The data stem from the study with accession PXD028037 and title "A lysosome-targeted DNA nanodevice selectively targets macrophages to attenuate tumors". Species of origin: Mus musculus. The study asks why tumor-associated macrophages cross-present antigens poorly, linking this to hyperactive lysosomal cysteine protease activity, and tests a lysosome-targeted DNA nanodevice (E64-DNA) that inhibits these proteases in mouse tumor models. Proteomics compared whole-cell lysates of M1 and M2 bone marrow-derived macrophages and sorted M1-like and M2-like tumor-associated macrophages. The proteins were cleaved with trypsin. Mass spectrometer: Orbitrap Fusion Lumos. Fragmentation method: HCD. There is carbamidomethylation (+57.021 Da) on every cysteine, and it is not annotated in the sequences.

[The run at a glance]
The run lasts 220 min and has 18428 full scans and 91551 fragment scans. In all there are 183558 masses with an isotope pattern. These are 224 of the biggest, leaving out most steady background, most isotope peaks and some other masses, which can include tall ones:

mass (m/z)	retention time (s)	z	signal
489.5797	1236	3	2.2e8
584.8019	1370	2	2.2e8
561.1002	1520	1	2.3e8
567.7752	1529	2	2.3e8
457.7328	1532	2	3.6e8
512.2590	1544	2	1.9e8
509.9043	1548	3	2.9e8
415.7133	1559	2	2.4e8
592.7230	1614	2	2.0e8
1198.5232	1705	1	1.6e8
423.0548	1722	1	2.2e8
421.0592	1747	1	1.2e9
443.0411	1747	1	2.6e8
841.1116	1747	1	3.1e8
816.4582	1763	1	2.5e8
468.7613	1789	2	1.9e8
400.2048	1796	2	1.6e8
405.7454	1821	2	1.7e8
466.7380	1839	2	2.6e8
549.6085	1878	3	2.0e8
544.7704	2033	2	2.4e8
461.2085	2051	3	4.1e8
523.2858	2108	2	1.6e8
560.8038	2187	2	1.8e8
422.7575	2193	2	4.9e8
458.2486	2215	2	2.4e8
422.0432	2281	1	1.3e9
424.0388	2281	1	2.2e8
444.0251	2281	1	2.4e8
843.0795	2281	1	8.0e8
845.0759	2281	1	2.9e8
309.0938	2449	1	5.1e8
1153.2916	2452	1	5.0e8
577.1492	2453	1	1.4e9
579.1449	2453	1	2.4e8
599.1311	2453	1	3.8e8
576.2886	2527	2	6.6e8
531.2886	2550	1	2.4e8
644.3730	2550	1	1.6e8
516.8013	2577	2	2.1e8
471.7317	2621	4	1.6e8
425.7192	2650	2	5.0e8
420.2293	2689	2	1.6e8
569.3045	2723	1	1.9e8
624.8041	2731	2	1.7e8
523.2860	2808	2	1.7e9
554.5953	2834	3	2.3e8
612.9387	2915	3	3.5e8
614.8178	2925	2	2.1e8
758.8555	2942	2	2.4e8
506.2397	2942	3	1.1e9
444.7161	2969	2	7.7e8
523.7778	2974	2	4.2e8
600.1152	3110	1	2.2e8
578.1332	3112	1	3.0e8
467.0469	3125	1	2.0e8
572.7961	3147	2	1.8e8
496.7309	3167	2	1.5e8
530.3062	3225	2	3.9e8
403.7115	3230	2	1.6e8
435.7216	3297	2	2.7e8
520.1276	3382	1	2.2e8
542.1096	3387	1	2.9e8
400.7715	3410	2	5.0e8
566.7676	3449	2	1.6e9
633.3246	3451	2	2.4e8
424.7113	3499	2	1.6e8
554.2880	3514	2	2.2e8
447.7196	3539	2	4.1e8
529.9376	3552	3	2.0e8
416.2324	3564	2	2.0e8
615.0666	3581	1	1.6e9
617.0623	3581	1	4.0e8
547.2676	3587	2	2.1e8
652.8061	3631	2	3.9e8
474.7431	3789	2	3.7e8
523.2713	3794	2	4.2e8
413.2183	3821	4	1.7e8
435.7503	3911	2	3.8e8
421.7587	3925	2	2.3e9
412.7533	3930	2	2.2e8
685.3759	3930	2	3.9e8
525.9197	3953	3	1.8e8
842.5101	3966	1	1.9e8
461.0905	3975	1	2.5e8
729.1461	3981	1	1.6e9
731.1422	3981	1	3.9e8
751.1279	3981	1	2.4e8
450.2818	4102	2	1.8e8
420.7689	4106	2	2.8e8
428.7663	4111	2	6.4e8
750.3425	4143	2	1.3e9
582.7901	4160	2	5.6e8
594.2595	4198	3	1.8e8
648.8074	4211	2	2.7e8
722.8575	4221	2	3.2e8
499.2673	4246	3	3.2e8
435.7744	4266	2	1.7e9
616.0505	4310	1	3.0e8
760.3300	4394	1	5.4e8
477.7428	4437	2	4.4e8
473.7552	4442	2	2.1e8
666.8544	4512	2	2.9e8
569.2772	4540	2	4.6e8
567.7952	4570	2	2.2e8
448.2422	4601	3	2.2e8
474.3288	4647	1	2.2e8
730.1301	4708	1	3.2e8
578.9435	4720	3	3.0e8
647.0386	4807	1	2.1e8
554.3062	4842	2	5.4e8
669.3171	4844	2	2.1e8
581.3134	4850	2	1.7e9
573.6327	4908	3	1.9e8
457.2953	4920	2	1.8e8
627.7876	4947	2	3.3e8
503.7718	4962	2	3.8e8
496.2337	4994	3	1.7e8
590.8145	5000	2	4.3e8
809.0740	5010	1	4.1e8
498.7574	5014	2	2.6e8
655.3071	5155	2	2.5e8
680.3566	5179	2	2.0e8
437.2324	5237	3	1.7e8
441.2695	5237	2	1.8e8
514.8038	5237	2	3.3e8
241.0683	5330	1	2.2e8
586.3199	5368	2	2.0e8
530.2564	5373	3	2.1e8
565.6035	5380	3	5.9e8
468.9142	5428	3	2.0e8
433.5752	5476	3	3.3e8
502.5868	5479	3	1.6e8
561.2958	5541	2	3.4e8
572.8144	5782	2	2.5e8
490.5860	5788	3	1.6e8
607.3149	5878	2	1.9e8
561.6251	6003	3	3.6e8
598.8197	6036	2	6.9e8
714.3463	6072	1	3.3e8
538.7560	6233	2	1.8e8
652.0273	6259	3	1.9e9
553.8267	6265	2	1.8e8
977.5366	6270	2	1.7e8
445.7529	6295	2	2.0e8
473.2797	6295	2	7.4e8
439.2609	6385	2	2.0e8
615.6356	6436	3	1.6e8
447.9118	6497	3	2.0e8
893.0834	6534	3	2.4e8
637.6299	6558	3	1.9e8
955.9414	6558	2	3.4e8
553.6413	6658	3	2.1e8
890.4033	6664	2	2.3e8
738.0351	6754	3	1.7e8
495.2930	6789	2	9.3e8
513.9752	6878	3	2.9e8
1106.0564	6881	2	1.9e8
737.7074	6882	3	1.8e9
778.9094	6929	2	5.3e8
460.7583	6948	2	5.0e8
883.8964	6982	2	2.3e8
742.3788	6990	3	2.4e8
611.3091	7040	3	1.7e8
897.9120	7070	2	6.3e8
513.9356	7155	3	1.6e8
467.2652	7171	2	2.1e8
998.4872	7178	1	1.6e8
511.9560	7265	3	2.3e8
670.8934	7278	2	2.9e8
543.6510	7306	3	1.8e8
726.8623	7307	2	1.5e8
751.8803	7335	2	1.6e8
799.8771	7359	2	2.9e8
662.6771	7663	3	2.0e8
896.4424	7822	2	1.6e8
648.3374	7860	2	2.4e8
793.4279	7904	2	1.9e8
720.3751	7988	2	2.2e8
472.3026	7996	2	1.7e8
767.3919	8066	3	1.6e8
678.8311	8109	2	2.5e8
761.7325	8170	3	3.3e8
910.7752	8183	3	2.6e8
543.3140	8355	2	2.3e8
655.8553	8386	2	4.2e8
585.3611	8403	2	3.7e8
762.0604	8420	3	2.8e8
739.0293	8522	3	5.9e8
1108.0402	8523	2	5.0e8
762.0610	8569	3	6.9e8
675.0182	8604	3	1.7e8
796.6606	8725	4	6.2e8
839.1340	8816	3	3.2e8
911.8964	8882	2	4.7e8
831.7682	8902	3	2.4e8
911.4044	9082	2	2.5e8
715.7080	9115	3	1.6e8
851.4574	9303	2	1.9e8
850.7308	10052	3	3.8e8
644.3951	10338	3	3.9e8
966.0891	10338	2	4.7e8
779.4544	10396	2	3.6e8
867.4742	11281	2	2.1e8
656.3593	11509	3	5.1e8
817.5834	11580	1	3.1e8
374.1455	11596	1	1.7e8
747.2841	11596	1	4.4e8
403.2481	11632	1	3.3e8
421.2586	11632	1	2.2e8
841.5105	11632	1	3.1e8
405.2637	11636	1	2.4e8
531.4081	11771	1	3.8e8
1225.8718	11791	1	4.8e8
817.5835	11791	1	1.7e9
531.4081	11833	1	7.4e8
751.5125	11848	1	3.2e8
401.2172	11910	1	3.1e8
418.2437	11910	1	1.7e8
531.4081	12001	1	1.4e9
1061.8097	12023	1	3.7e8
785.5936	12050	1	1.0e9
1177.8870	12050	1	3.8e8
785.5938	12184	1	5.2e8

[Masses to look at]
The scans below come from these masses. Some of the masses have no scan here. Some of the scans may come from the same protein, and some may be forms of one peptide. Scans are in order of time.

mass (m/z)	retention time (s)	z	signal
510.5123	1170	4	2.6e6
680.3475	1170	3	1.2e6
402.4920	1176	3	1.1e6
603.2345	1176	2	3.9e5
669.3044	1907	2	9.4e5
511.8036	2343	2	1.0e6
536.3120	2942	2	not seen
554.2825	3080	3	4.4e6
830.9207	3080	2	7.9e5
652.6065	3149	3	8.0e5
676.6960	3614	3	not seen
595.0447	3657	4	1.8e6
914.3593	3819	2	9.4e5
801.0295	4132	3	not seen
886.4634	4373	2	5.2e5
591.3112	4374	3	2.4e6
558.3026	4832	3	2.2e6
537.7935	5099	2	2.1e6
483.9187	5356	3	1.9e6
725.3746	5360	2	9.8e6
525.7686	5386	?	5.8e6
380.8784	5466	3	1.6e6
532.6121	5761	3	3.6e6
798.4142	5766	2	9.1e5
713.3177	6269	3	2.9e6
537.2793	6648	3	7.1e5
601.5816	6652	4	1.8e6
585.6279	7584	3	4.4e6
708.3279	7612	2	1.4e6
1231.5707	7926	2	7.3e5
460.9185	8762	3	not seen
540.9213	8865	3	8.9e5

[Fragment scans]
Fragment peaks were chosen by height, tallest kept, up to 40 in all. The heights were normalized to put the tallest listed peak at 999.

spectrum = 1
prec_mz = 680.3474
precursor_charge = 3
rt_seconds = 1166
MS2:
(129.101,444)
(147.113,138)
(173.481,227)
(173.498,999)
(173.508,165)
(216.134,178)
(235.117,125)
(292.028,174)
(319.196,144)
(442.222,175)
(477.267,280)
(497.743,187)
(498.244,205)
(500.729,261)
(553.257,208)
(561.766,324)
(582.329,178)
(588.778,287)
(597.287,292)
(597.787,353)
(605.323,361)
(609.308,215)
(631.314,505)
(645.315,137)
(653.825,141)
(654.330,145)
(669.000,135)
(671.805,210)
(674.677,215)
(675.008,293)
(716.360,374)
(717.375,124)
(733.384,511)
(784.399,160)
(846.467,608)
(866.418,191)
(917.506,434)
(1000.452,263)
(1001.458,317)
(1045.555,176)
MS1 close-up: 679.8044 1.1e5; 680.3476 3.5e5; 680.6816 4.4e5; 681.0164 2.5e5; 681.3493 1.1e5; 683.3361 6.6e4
Candidates: {"SKQQHQEQQALQQSATAK": "firm, 99%"}
Peak labels:
147.113: y1
319.196: y3
477.267: y5
605.323: y6
733.384: y7
846.467: y8
917.506: y9
1045.555: y10
784.399: y14++
216.134: b2
609.308: b5
866.418: b7
497.743: b8++
561.766: b9++
597.287: b10++
653.825: b11++
129.101: y1-H2O
716.360: y7-NH3
553.257: b9-NH3++
588.778: b10-NH3++
645.315: b11-NH3++
674.677: p-NH3+++
498.244: b8++ isotope
597.787: b10++ isotope
654.330: b11++ isotope
675.008: p-NH3+++ isotope

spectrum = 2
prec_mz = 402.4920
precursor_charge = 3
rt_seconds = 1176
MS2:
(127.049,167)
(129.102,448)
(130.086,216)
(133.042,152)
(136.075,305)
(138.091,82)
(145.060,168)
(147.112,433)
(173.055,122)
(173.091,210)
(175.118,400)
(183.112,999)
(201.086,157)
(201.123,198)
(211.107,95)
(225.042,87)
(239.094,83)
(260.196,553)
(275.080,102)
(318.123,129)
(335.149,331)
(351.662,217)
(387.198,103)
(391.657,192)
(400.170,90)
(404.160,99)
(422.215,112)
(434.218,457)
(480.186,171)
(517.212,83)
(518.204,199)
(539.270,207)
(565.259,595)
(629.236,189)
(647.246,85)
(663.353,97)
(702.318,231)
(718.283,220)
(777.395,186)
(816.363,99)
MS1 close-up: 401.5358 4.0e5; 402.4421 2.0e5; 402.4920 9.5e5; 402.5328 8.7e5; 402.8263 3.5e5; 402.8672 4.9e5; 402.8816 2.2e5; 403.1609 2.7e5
Candidates: {"DGGCNHMVCR": "firm, 99%"}
Peak labels:
175.118: y1
335.149: y2
434.218: y3
565.259: y4
702.318: y5
351.662: y5++
816.363: y6
517.212: y8++
173.055: b2
318.123: y2-NH3
400.170: y6-NH3++
480.186: y7-NH3++
145.060: a2
275.080: int GGC
133.042: imm C(cam)

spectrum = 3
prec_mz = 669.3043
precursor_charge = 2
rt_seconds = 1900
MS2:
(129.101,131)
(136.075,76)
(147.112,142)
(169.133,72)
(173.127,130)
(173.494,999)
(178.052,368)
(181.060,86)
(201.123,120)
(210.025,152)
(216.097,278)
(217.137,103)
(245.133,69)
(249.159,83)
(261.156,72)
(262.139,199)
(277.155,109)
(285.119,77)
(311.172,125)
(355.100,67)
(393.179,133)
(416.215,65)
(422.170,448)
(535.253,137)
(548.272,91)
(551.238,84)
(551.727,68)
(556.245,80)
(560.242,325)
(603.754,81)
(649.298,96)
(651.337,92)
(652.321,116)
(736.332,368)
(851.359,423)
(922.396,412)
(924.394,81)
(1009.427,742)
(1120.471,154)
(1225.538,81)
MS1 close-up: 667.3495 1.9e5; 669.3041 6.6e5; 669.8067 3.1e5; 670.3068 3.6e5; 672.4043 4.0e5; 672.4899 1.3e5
Candidates: {"LSQSADSNLCDK": "firm, 99%"}
Peak labels:
147.112: y1
262.139: y2
422.170: y3
535.253: y4
649.298: y5
736.332: y6
851.359: y7
922.396: y8
1009.427: y9
201.123: b2
416.215: b4
129.101: y1-H2O
1120.471: y10-NH3
560.242: y10-H2O++
603.754: y11-H2O++
311.172: b3-H2O
173.127: a2
216.097: int SQ

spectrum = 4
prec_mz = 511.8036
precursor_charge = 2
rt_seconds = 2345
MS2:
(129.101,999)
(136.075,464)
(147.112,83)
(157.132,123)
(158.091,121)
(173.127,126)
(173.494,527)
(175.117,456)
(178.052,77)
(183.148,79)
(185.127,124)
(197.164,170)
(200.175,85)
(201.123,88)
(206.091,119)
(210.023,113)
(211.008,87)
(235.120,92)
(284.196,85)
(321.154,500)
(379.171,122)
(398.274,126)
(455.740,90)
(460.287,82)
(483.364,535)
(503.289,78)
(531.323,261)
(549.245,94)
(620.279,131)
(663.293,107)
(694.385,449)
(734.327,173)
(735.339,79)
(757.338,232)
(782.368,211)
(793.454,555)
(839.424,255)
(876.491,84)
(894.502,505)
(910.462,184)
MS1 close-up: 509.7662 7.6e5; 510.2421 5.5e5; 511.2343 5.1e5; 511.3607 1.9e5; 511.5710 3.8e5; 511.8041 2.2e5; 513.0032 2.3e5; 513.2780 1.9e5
Candidates: {"KTVYAVVSR": "firm, 99%"}
Peak labels:
175.117: y1
460.287: y4
531.323: y5
694.385: y6
793.454: y7
894.502: y8
158.091: y1-NH3
876.491: y8-H2O
503.289: p-NH3++
136.075: imm Y

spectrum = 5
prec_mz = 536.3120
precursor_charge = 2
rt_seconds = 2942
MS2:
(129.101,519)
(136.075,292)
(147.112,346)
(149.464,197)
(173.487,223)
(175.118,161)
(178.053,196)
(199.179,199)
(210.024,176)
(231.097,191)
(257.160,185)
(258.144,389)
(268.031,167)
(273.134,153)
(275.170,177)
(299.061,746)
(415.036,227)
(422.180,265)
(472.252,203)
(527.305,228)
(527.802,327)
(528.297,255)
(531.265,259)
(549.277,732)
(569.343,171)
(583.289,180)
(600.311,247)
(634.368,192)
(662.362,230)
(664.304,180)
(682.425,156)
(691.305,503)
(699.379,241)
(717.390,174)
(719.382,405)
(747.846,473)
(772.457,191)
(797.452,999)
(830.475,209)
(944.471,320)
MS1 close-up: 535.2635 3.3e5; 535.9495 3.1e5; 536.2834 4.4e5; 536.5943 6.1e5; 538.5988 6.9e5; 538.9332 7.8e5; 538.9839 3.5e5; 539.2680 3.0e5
Candidates: {"GRIEIIDQK": "good, 95%"}
Peak labels:
147.112: y1
275.170: y2
569.343: b5
682.425: b6
797.452: b7
129.101: y1-H2O
257.160: y2-H2O
258.144: y2-NH3
527.305: p-H2O++
527.802: p-NH3++
Probable co-eluting peptide: RTGFSLGSTVQSHTK/3 at m/z 535.95, with y4 472.252, b5 549.277, y5 600.311, b6 662.362, y6 699.379, b7 719.382

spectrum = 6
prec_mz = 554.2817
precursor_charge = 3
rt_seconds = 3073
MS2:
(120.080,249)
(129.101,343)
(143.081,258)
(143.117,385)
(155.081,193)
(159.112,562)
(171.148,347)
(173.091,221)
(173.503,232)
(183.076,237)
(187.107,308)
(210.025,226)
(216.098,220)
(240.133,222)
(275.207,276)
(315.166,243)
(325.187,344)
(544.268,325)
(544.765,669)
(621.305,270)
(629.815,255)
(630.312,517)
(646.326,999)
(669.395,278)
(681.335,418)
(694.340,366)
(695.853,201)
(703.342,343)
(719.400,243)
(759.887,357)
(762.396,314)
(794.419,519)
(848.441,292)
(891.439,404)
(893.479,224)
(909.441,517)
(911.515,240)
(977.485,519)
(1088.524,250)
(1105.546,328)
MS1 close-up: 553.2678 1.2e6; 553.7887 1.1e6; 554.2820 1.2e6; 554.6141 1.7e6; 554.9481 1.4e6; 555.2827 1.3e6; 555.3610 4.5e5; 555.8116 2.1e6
Candidates: {"AALEQEKESQQLMR": "good, 90%"}
Peak labels:
762.396: y6
891.439: y7
703.342: y11++
759.887: y12++
143.081: b2
629.815: y10-H2O++
630.312: y10-NH3++
694.340: y11-H2O++

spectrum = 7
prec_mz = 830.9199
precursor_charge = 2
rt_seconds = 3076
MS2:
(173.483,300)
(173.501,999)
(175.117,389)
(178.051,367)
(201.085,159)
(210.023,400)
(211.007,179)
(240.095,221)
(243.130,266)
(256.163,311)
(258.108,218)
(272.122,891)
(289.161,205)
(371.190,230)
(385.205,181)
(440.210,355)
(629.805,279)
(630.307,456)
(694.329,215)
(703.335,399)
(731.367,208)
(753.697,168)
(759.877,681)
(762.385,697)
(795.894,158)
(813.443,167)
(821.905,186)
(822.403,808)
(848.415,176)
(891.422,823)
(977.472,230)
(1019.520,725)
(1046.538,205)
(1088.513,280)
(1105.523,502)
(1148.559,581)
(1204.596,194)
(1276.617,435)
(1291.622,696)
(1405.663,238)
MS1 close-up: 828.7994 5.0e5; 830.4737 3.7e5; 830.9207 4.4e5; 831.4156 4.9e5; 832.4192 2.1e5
The same neutral mass as scan 6, at another charge and at about the same time. Shared peaks include that scan's y6, y7, y11++ and y12++.
Candidates: {"AALEQEKESQQLMR": "firm, 99%"}
Peak labels:
175.117: y1
762.385: y6
891.422: y7
1019.520: y8
1148.559: y9
1276.617: y10
1405.663: y11
703.335: y11++
759.877: y12++
256.163: b3
385.205: b4
629.805: y10-H2O++
630.307: y10-NH3++
694.329: y11-H2O++
821.905: p-H2O++
822.403: p-NH3++
240.095: int EQ-H2O
243.130: int LE
258.108: int EQ
Probable co-eluting peptide: EAAVSVQEESDLEKK/2 at m/z 831.42, with b2 201.085, b3 272.122, b4 371.190, y8 977.472, y9 1105.523, y10 1204.596, y11 1291.622

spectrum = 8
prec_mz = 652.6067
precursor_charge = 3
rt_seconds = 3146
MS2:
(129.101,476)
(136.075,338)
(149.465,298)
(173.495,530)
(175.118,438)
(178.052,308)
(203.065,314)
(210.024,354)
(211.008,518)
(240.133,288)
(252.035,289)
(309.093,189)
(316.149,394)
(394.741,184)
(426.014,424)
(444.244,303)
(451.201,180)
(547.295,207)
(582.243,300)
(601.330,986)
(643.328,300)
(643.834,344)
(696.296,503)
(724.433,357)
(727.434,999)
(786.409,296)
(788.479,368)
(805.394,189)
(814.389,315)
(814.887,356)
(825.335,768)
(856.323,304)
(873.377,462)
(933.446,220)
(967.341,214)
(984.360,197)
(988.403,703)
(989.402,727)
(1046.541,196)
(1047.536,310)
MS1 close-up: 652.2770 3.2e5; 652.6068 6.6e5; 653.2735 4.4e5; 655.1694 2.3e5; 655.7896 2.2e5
Candidates: {"KWAEDNEVQNCMSCGK": "good, 90%"}
Peak labels:
451.201: y4
582.243: y5
856.323: y7
984.360: y8
873.377: b7
967.341: y8-NH3

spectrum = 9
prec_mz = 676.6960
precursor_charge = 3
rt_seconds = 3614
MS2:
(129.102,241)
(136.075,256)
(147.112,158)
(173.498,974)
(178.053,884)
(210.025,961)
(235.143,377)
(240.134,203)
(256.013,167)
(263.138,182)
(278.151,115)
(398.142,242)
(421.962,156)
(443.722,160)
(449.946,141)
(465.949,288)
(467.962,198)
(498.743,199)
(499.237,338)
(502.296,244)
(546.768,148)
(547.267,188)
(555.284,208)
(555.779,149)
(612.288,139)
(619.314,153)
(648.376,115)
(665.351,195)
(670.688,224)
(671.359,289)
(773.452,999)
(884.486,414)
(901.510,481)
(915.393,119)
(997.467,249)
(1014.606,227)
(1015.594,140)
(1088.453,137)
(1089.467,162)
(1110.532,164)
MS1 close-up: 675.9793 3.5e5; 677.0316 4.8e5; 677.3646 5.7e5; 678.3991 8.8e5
Candidates: {"QKEKDEQQLQGTINQLK": "good, 90%"}
Peak labels:
147.112: y1
502.296: y4
773.452: y7
901.510: y8
1014.606: y9
443.722: b7++
129.102: y1-H2O
884.486: y8-NH3
240.134: b2-NH3
612.288: b5-NH3
997.467: b8-NH3
498.743: b8-H2O++
499.237: b8-NH3++
1110.532: b9-NH3
555.284: b9-H2O++
555.779: b9-NH3++
619.314: b10-H2O++
670.688: p-H2O+++

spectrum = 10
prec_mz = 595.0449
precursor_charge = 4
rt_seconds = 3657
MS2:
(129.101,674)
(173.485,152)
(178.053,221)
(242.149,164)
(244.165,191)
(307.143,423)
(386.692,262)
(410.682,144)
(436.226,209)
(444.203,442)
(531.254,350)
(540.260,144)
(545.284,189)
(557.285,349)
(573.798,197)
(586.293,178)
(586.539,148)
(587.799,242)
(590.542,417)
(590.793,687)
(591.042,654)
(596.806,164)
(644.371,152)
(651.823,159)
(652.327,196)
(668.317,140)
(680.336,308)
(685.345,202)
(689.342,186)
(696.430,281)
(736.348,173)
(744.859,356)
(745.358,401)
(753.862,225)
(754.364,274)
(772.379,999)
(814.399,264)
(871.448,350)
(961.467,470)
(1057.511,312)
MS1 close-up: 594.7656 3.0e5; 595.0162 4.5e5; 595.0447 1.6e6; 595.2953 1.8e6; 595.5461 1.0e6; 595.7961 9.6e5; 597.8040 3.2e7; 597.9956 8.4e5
Candidates: {"EEKEQHGLQLQGEVSQLHCK": "firm, 99%"}
Peak labels:
307.143: y2
444.203: y3
557.285: y4
685.345: y5
772.379: y6
386.692: y6++
871.448: y7
436.226: y7++
1057.511: y9
540.260: b9++
596.806: b10++
689.342: b12++
753.862: b13++
129.101: y1-H2O
668.317: y5-NH3
754.364: y6-H2O
410.682: b7-H2O++
531.254: b9-H2O++
587.799: b10-H2O++
651.823: b11-H2O++
680.336: b12-H2O++
744.859: b13-H2O++
745.358: b13-NH3++
590.542: p-H2O++++
590.793: p-NH3++++
242.149: int LQ
591.042: p-NH3++++ isotope
652.327: b11-H2O++ isotope

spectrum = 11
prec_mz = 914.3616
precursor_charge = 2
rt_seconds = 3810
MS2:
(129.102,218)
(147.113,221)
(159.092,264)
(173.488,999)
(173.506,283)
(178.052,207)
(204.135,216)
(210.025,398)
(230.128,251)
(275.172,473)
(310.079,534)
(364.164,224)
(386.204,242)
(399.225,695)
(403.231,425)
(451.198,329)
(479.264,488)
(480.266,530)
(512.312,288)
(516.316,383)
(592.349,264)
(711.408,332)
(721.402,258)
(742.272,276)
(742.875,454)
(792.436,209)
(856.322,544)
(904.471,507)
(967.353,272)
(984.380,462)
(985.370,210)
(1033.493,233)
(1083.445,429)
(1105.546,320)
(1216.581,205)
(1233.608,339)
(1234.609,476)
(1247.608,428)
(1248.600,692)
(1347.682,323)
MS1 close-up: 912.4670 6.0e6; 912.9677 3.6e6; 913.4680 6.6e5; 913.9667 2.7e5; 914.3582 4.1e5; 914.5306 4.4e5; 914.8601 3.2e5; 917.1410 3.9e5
Compared with scan 8, this peptide measures about 128.09 Da lighter. The peaks in common include scan 8's y4, y7 and y8.
Candidates: {"WAEDNEVQNCMSCGK": "firm, 99%"}
Peak labels:
147.113: y1
204.135: y2
364.164: y3
451.198: y4
742.272: y6
856.322: y7
984.380: y8
1083.445: y9
129.102: y1-H2O
967.353: y8-NH3
230.128: a2
159.092: imm W

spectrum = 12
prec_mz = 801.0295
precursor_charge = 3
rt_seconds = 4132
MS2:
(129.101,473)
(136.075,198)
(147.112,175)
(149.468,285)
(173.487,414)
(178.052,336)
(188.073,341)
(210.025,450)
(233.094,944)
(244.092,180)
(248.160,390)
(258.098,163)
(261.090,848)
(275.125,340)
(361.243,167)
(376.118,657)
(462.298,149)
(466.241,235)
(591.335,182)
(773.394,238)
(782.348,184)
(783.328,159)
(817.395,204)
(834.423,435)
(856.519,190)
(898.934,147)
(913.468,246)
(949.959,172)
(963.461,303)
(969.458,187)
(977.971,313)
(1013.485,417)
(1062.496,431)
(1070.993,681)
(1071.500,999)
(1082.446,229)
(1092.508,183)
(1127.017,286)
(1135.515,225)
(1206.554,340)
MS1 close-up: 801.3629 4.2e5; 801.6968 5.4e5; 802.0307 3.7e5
Candidates: {"MEDAGTYKADINEENEETITK": "firm, 99%"}
Peak labels:
147.112: y1
248.160: y2
361.243: y3
462.298: y4
591.335: y5
834.423: y7
963.461: y8
1092.508: y9
1206.554: y10
817.395: y14++
898.934: y15++
977.971: y17++
1013.485: y18++
1070.993: y19++
1135.515: y20++
261.090: b2
376.118: b3
1082.446: b10
129.101: y1-H2O
969.458: y17-NH3++
1062.496: y19-NH3++
1127.017: y20-NH3++
233.094: a2
244.092: int NE
136.075: imm Y
1071.500: y19++ isotope

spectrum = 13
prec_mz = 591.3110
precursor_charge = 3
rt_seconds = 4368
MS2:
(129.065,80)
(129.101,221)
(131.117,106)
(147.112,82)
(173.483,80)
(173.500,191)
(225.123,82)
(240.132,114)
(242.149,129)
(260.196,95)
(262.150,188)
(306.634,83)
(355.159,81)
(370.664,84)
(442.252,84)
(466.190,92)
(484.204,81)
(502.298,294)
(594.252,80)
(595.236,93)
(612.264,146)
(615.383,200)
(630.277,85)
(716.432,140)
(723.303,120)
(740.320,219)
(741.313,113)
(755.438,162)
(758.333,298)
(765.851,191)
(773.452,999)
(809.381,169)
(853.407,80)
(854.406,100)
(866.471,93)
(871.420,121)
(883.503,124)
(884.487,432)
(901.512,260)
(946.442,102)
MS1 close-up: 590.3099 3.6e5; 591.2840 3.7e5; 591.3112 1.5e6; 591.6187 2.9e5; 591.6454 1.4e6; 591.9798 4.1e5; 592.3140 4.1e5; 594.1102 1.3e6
Relative to scan 9, the neutral mass is about 256.15 Da lighter. Recurring here: that scan's y1, y4, y7 and y8.
Candidates: {"EKDEQQLQGTINQLK": "firm, 99%"}
Peak labels:
147.112: y1
260.196: y2
502.298: y4
615.383: y5
716.432: y6
773.452: y7
901.512: y8
630.277: b5
758.333: b6
871.420: b7
129.101: y1-H2O
755.438: y7-H2O
883.503: y8-H2O
884.487: y8-NH3
442.252: y8-H2O++
240.132: b2-H2O
355.159: b3-H2O
484.204: b4-H2O
612.264: b5-H2O
306.634: b5-H2O++
740.320: b6-H2O
741.313: b6-NH3
370.664: b6-H2O++
853.407: b7-H2O
242.149: int QL

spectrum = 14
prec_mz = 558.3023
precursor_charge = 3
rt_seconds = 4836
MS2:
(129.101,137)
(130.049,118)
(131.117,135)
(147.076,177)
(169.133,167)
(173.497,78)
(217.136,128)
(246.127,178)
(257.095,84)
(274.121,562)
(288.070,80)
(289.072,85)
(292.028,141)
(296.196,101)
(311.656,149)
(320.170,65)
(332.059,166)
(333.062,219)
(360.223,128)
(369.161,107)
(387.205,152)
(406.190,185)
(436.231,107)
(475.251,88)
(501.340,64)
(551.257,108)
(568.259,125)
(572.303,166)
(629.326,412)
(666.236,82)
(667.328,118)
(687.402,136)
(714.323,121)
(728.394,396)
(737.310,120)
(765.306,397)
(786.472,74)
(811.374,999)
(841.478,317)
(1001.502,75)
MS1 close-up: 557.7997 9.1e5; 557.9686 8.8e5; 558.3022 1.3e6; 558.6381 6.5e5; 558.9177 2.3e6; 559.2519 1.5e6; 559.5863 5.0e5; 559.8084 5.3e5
Candidates: {"LMEKEQQVADLQLK": "tentative, 60%", "something else": "tentative, 40%"}
Peak labels:
501.340: y4
687.402: y6
786.472: y7
129.101: y1-H2O
217.136: a2

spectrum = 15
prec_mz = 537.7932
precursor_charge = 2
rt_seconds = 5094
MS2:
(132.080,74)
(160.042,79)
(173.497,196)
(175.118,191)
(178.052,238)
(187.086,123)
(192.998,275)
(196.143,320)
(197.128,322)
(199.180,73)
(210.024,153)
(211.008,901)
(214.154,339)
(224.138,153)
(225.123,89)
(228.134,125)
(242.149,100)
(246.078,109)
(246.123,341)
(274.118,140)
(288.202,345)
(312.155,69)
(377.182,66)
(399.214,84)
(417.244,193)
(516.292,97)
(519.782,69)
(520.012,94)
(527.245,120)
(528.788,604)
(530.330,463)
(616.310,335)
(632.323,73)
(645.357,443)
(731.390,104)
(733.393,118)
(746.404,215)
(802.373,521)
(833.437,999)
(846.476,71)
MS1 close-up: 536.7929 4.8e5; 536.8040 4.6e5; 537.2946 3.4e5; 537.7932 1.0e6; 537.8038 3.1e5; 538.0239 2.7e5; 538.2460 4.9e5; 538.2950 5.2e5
Candidates: {"QLSTDLELR": "firm, 99%"}
Peak labels:
175.118: y1
288.202: y2
417.244: y3
530.330: y4
645.357: y5
746.404: y6
833.437: y7
242.149: b2
224.138: b2-H2O
225.123: b2-NH3
312.155: b3-NH3
527.245: b5-H2O
214.154: a2
528.788: p-H2O++

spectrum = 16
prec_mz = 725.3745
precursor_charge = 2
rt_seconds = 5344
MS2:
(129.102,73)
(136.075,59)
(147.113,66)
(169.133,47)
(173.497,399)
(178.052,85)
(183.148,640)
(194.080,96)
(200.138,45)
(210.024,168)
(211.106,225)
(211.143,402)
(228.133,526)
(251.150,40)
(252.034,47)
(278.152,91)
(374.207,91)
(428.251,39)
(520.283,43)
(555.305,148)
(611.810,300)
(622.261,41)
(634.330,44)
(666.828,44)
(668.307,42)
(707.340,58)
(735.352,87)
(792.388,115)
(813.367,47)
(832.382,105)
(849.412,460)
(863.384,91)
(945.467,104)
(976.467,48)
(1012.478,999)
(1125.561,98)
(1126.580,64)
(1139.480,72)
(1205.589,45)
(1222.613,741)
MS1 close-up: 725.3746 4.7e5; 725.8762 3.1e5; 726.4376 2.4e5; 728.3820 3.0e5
Candidates: {"VQPIYGGTNEIMK": "firm, 99%"}
Peak labels:
147.113: y1
278.152: y2
520.283: y4
792.388: y7
849.412: y8
1012.478: y9
1125.561: y10
1222.613: y11
611.810: y11++
228.133: b2
129.102: y1-H2O
374.207: y3-NH3
832.382: y8-NH3
1205.589: y11-NH3
666.828: y12-H2O++
211.106: b2-NH3
200.138: a2
183.148: int PI-CO
211.143: int PI
136.075: imm Y

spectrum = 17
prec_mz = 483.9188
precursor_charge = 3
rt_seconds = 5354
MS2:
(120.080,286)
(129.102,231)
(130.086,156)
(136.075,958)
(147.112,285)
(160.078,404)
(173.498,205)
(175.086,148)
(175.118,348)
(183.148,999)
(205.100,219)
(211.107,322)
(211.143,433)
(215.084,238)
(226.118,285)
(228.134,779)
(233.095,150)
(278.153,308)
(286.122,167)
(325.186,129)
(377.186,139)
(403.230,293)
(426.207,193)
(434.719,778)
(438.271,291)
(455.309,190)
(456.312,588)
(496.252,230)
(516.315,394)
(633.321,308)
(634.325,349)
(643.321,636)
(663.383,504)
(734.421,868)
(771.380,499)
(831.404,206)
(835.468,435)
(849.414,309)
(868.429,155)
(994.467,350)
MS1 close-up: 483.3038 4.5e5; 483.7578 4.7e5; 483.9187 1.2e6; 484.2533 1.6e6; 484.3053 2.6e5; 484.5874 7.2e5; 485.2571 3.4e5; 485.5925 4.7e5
Same neutral mass as scan 16, at another charge and at about the same time. The peaks in common include that scan's b2, y1, y2 and y8.
Candidates: {"VQPIYGGTNEIMK": "firm, 99%"}
Peak labels:
147.112: y1
278.153: y2
634.325: y5
849.414: y8
228.134: b2
325.186: b3
438.271: b4
129.102: y1-H2O
130.086: y1-NH3
831.404: y8-H2O
994.467: y9-H2O
211.107: b2-NH3
136.075: imm Y

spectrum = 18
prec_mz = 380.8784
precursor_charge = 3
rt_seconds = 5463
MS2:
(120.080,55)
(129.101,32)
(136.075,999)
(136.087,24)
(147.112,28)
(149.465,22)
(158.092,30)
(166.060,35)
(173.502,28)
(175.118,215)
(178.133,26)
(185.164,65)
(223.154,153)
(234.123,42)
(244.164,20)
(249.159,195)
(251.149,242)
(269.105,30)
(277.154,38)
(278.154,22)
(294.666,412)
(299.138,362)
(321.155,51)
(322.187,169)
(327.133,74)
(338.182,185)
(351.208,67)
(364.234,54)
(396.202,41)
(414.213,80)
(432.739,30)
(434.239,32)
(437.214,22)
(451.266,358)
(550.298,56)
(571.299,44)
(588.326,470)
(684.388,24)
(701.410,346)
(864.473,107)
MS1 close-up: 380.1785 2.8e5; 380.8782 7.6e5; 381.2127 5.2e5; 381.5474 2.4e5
Candidates: {"IYYLHIYR": "firm, 99%"}
Peak labels:
175.118: y1
338.182: y2
451.266: y3
588.326: y4
294.666: y4++
701.410: y5
351.208: y5++
864.473: y6
432.739: y6++
277.154: b2
158.092: y1-NH3
321.155: y2-NH3
434.239: y3-NH3
571.299: y4-NH3
684.388: y5-NH3
249.159: a2
223.154: int LH-CO
251.149: int LH
299.138: int YY-CO
327.133: int YY
364.234: int LHI
414.213: int YLH
136.075: imm Y

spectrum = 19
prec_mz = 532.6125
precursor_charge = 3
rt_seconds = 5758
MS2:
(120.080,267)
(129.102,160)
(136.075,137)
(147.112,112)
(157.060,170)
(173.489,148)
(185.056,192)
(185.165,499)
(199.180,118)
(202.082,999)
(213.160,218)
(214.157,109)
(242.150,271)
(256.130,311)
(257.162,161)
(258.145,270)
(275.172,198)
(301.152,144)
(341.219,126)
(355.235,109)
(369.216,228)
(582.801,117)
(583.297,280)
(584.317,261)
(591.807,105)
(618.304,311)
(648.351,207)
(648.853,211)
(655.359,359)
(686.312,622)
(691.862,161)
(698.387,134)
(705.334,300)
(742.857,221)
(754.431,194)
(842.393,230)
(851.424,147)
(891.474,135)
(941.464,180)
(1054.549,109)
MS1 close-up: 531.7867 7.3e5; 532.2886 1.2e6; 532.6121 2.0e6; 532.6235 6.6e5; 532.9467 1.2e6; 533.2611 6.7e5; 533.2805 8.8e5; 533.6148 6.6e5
Candidates: {"SNVLQIVHSPMDQK": "firm, 99%"}
Peak labels:
147.112: y1
275.172: y2
618.304: y5
705.334: y6
842.393: y7
941.464: y8
1054.549: y9
591.807: y10++
648.351: y11++
202.082: b2
301.152: b3
257.162: y2-H2O
258.145: y2-NH3
582.801: y10-H2O++
583.297: y10-NH3++
185.056: b2-NH3
355.235: int LQI
648.853: y11++ isotope

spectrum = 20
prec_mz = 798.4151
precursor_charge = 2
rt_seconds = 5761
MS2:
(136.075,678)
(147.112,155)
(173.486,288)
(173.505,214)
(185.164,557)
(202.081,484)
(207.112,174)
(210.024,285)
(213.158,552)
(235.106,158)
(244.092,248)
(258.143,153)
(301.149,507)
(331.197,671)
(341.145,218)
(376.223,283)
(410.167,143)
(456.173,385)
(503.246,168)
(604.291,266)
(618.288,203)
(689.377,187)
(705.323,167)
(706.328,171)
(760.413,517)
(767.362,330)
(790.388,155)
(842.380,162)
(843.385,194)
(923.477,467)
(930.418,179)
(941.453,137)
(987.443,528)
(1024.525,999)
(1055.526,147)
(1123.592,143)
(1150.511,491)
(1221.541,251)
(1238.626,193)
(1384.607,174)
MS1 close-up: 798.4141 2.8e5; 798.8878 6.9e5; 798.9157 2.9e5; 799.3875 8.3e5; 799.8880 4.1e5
Same neutral mass as scan 19, in a different charge state and at about the same time. Recurring here: scan 19's b2, b3, y1, y6, y7 and y8.
Candidates: {"SNVLQIVHSPMDQK": "firm, 99%"}
Peak labels:
147.112: y1
618.288: y5
705.323: y6
842.380: y7
941.453: y8
202.081: b2
301.149: b3
258.143: y2-NH3
Probable co-eluting peptide: VLYAYGYYTGDPSK/2 at m/z 798.88, with b2 213.158, y3 331.197, b3 376.223, y5 503.246, y6 604.291, y8 930.418, y9 987.443, y11 1221.541, y12 1384.607

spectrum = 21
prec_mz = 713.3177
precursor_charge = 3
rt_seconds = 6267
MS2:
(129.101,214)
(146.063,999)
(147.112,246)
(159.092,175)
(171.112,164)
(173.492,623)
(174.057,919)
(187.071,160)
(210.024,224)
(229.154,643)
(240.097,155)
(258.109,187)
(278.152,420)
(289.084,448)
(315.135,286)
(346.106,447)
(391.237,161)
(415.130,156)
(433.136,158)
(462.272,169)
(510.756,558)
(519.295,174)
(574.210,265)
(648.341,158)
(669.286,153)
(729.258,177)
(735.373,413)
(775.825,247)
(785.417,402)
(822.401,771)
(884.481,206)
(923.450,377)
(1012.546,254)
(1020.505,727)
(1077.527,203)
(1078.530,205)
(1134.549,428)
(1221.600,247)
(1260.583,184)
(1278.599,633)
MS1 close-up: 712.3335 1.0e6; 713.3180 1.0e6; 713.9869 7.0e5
Candidates: {"[Acetyl]-MDGSGEQLGSGGPTSSEQIMK": "firm, 99%"}
Peak labels:
147.112: y1
278.152: y2
391.237: y3
519.295: y4
648.341: y5
735.373: y6
822.401: y7
923.450: y8
1020.505: y9
510.756: y9++
1077.527: y10
1134.549: y11
1278.599: y13
174.057: b1
289.084: b2
346.106: b3
433.136: b4
129.101: y1-H2O
1260.583: y13-H2O
415.130: b4-H2O
729.258: b7-H2O
146.063: a1
171.112: int LG
187.071: int GE
240.097: int EQ-H2O
258.109: int EQ
1078.530: y10 isotope

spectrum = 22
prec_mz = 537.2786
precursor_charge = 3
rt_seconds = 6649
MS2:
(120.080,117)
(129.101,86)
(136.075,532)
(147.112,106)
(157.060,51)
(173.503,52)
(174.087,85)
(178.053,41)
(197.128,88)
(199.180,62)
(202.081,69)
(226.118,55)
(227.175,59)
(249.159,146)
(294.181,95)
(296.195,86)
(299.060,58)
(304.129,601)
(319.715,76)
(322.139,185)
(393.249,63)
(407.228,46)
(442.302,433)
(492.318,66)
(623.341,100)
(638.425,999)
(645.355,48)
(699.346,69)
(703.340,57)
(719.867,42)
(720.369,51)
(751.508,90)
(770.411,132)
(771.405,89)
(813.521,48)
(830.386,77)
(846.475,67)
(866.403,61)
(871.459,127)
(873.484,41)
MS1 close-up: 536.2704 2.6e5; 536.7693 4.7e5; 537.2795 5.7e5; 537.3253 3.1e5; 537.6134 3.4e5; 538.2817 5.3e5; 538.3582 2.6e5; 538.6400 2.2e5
Candidates: {"GPQEVAVYVQEIQK plus a sodium ion in place of a proton (+21.982 Da), site not determined": "speculative, 35%", "something else": "fair, 65%"}
Peak labels:
147.112: y1
645.355: y5
703.340: b7
866.403: b8
129.101: y1-H2O
719.867: y12-NH3++
136.075: imm Y
720.369: y12-NH3++ isotope

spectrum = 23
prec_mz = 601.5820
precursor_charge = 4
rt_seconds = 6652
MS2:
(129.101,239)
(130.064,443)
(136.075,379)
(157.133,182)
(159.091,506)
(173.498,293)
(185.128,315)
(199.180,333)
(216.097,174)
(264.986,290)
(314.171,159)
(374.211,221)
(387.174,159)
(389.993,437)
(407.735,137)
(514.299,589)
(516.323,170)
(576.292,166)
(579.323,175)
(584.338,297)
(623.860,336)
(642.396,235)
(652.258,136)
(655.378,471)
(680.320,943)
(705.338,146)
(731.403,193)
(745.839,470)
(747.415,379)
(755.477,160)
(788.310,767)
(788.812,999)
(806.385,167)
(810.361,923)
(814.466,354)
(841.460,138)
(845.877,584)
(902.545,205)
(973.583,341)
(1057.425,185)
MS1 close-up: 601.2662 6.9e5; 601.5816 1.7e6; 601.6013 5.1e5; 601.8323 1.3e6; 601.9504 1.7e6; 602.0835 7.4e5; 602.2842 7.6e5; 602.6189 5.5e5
Candidates: {"KIDNIAWTSQSSVAFIKPGVNK": "good, 90%"}
Peak labels:
514.299: y5
642.396: y6
755.477: y7
902.545: y8
973.583: y9
623.860: y12++
731.403: y14++
584.338: b5
655.378: b6
841.460: b7
129.101: y1-H2O
159.091: imm W

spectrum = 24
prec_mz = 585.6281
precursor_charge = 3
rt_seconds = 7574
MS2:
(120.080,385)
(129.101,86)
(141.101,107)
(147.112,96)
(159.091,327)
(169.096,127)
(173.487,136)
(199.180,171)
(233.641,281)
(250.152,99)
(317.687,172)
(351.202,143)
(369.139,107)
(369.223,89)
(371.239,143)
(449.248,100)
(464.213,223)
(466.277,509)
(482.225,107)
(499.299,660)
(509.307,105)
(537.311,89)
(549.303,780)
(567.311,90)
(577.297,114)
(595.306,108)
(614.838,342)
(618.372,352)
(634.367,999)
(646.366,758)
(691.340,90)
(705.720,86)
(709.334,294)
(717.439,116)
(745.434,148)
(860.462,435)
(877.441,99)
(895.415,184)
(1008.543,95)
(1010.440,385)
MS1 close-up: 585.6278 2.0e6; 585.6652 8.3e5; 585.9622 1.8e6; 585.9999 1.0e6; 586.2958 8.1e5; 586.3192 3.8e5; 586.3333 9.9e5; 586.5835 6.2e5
Candidates: {"RTIQFVDWCPTGFK": "firm, 99%"}
Peak labels:
147.112: y1
351.202: y3
549.303: y5
709.334: y6
895.415: y7
1010.440: y8
371.239: b3
499.299: b4
250.152: b4++
646.366: b5
745.434: b6
860.462: b7
129.101: y1-H2O
618.372: a5
717.439: a6
120.080: imm F
159.091: imm W
Probable co-eluting peptide: AGLTLAPPEGTLPAPPPR/3 at m/z 585.67, with y3 369.223, y4 466.277, y5 537.311, y6 634.367

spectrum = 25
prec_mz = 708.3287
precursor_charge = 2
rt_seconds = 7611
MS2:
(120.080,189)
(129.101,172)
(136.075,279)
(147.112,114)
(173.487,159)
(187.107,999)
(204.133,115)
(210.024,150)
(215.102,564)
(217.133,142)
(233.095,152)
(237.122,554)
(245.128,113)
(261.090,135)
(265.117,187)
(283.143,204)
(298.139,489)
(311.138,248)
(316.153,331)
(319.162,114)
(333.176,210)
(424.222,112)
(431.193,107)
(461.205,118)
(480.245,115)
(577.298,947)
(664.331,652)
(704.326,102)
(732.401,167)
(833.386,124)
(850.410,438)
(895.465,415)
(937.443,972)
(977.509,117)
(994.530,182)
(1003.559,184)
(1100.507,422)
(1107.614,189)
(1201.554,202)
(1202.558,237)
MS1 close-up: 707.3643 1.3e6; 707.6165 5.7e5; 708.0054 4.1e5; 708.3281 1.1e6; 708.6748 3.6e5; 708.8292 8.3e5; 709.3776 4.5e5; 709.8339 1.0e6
Candidates: {"DVTYSWSPFGEK": "firm, 99%"}
Peak labels:
147.112: y1
333.176: y3
480.245: y4
577.298: y5
664.331: y6
850.410: y7
937.443: y8
1100.507: y9
1201.554: y10
215.102: b2
316.153: b3
129.101: y1-H2O
833.386: y7-NH3
298.139: b3-H2O
461.205: b4-H2O
187.107: a2
217.133: int PF-CO
237.122: int TY-CO
245.128: int PF
265.117: int TY
431.193: int PFGE
120.080: imm F
136.075: imm Y
1202.558: y10 isotope

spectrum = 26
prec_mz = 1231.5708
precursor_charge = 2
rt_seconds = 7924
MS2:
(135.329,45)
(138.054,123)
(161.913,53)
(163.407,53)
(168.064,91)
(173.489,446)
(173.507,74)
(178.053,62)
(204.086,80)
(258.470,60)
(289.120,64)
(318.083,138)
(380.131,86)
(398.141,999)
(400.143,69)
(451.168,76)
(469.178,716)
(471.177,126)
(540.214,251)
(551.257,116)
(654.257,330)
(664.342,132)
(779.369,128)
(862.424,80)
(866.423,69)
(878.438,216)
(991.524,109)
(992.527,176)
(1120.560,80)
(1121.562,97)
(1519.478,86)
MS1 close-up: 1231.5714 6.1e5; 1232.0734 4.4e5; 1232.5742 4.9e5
Candidates: no reliable match

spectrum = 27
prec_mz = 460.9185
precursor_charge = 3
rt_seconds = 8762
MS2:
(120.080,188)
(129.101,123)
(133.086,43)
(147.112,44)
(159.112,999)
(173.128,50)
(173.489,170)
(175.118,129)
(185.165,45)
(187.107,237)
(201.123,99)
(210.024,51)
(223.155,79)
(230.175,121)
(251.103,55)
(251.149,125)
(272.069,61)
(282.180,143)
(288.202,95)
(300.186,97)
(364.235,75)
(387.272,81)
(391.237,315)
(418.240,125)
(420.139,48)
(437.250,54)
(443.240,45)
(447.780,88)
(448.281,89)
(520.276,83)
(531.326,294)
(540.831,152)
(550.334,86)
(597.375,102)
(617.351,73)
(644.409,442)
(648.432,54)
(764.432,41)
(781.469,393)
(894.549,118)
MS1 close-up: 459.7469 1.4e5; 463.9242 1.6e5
Candidates: {"DYKIPFDLLEK": "good, 90%"}
Peak labels:
147.112: y1
617.351: y5
764.432: y6
520.276: b4
129.101: y1-H2O
251.103: a2
120.080: imm F
Probable co-eluting peptide: SVISVIHLITAAR/3 at m/z 460.62, with y1 175.118, b2 187.107, y4 418.240, y5 531.326, y6 644.409, y7 781.469, y8 894.549

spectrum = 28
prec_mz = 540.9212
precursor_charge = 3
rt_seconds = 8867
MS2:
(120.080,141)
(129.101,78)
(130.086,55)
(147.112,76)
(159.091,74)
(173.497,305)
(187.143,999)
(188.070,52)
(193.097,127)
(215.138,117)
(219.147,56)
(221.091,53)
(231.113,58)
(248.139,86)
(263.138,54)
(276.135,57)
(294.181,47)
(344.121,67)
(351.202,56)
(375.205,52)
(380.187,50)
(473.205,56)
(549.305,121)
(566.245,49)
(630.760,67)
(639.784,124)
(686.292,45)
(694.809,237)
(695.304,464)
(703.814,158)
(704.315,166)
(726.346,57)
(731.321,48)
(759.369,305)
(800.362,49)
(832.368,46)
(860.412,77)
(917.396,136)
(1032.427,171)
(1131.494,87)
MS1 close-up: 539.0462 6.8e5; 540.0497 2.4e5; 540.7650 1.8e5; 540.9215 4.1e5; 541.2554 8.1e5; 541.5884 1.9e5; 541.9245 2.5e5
Compared with scan 24, this peptide measures about 134.12 Da lighter. Recurring here: that scan's y1, y3 and y5. Moved by the same mass: scan 24's b7 to 726.346 (b6 here).
Candidates: {"TIQFVDWCPTGFK with a sodium ion in place of a proton (+21.982 Da); the site is not settled": "good, 90%"}
Peak labels:
147.112: y1
294.181: y2
351.202: y3
549.305: y5
1032.427: y8
1131.494: y9
566.245: y9++
639.784: y10++
703.814: y11++
215.138: b2
726.346: b6
129.101: y1-H2O
130.086: y1-NH3
694.809: y11-H2O++
695.304: y11-NH3++
187.143: a2
248.139: int QF-CO
276.135: int QF
375.205: int QFV
120.080: imm F
159.091: imm W
704.315: y11++ isotope

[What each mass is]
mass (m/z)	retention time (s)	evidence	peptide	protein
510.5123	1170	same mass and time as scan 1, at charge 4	SKQQHQEQQALQQSATAK	Eea1
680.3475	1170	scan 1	SKQQHQEQQALQQSATAK	Eea1
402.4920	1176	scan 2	DGGCNHMVCR	Arih1
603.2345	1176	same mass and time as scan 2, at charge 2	DGGCNHMVCR	Arih1
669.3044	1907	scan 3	LSQSADSNLCDK	Armc8
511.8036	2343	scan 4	KTVYAVVSR	Cd84
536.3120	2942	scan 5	GRIEIIDQK	Cd84
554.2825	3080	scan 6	AALEQEKESQQLMR	Eea1
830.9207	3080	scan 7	AALEQEKESQQLMR	Eea1
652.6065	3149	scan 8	KWAEDNEVQNCMSCGK	Eea1
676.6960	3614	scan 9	QKEKDEQQLQGTINQLK	Eea1
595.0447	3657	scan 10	EEKEQHGLQLQGEVSQLHCK	Eea1
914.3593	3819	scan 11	WAEDNEVQNCMSCGK	Eea1
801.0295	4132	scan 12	MEDAGTYKADINEENEETITK	Cd84
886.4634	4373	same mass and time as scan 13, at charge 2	EKDEQQLQGTINQLK	Eea1
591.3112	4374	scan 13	EKDEQQLQGTINQLK	Eea1
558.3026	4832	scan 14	LMEKEQQVADLQLK (uncertain)	Eea1, if the peptide is right
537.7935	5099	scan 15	QLSTDLELR	Eea1
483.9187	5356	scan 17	VQPIYGGTNEIMK	Acadl
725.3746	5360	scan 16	VQPIYGGTNEIMK	Acadl
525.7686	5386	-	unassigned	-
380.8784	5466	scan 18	IYYLHIYR	Cd84
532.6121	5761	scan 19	SNVLQIVHSPMDQK	Cd84
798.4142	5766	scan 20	SNVLQIVHSPMDQK	Cd84
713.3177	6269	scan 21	[Acetyl]-MDGSGEQLGSGGPTSSEQIMK	Bax
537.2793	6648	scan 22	GPQEVAVYVQEIQK + a sodium ion in place of a proton (+21.982 Da) (site open) (only a guess)	Eea1, if the peptide is right
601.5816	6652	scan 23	KIDNIAWTSQSSVAFIKPGVNK	Cd84
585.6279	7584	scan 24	RTIQFVDWCPTGFK	Tuba1a (or a close relative)
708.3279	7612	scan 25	DVTYSWSPFGEK	Cd84
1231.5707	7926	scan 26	unassigned	-
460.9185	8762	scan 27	DYKIPFDLLEK	Gigyf2
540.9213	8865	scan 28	TIQFVDWCPTGFK, carrying a sodium ion in place of a proton (+21.982 Da) at an undetermined site	Tuba1a (or a close relative)

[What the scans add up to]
- Scans 1, 6, 7, 8, 9, 10, 11, 13 and 15: 8 peptides of Early endosome antigen 1 (Eea1, Q8BL66). These scans cover residues 403-422, 486-503, 758-766, 949-965, 1184-1197 and 1348-1363 of its 1411 residues. Scans 14 and 22 may belong here too.
- Scans 4, 5, 12, 18, 19, 20, 23 and 25: 7 peptides of SLAM family member 5 (Cd84, Q18PI6). These scans cover residues 48-69, 81-89, 99-127, 160-185 and 262-270 of its 329 residues.
- Scans 24 and 28: 2 peptides of Tubulin alpha-1A chain (Tuba1a, P68369). These scans cover residues 339-352 of its 451 residues. Each could also come from a close relative.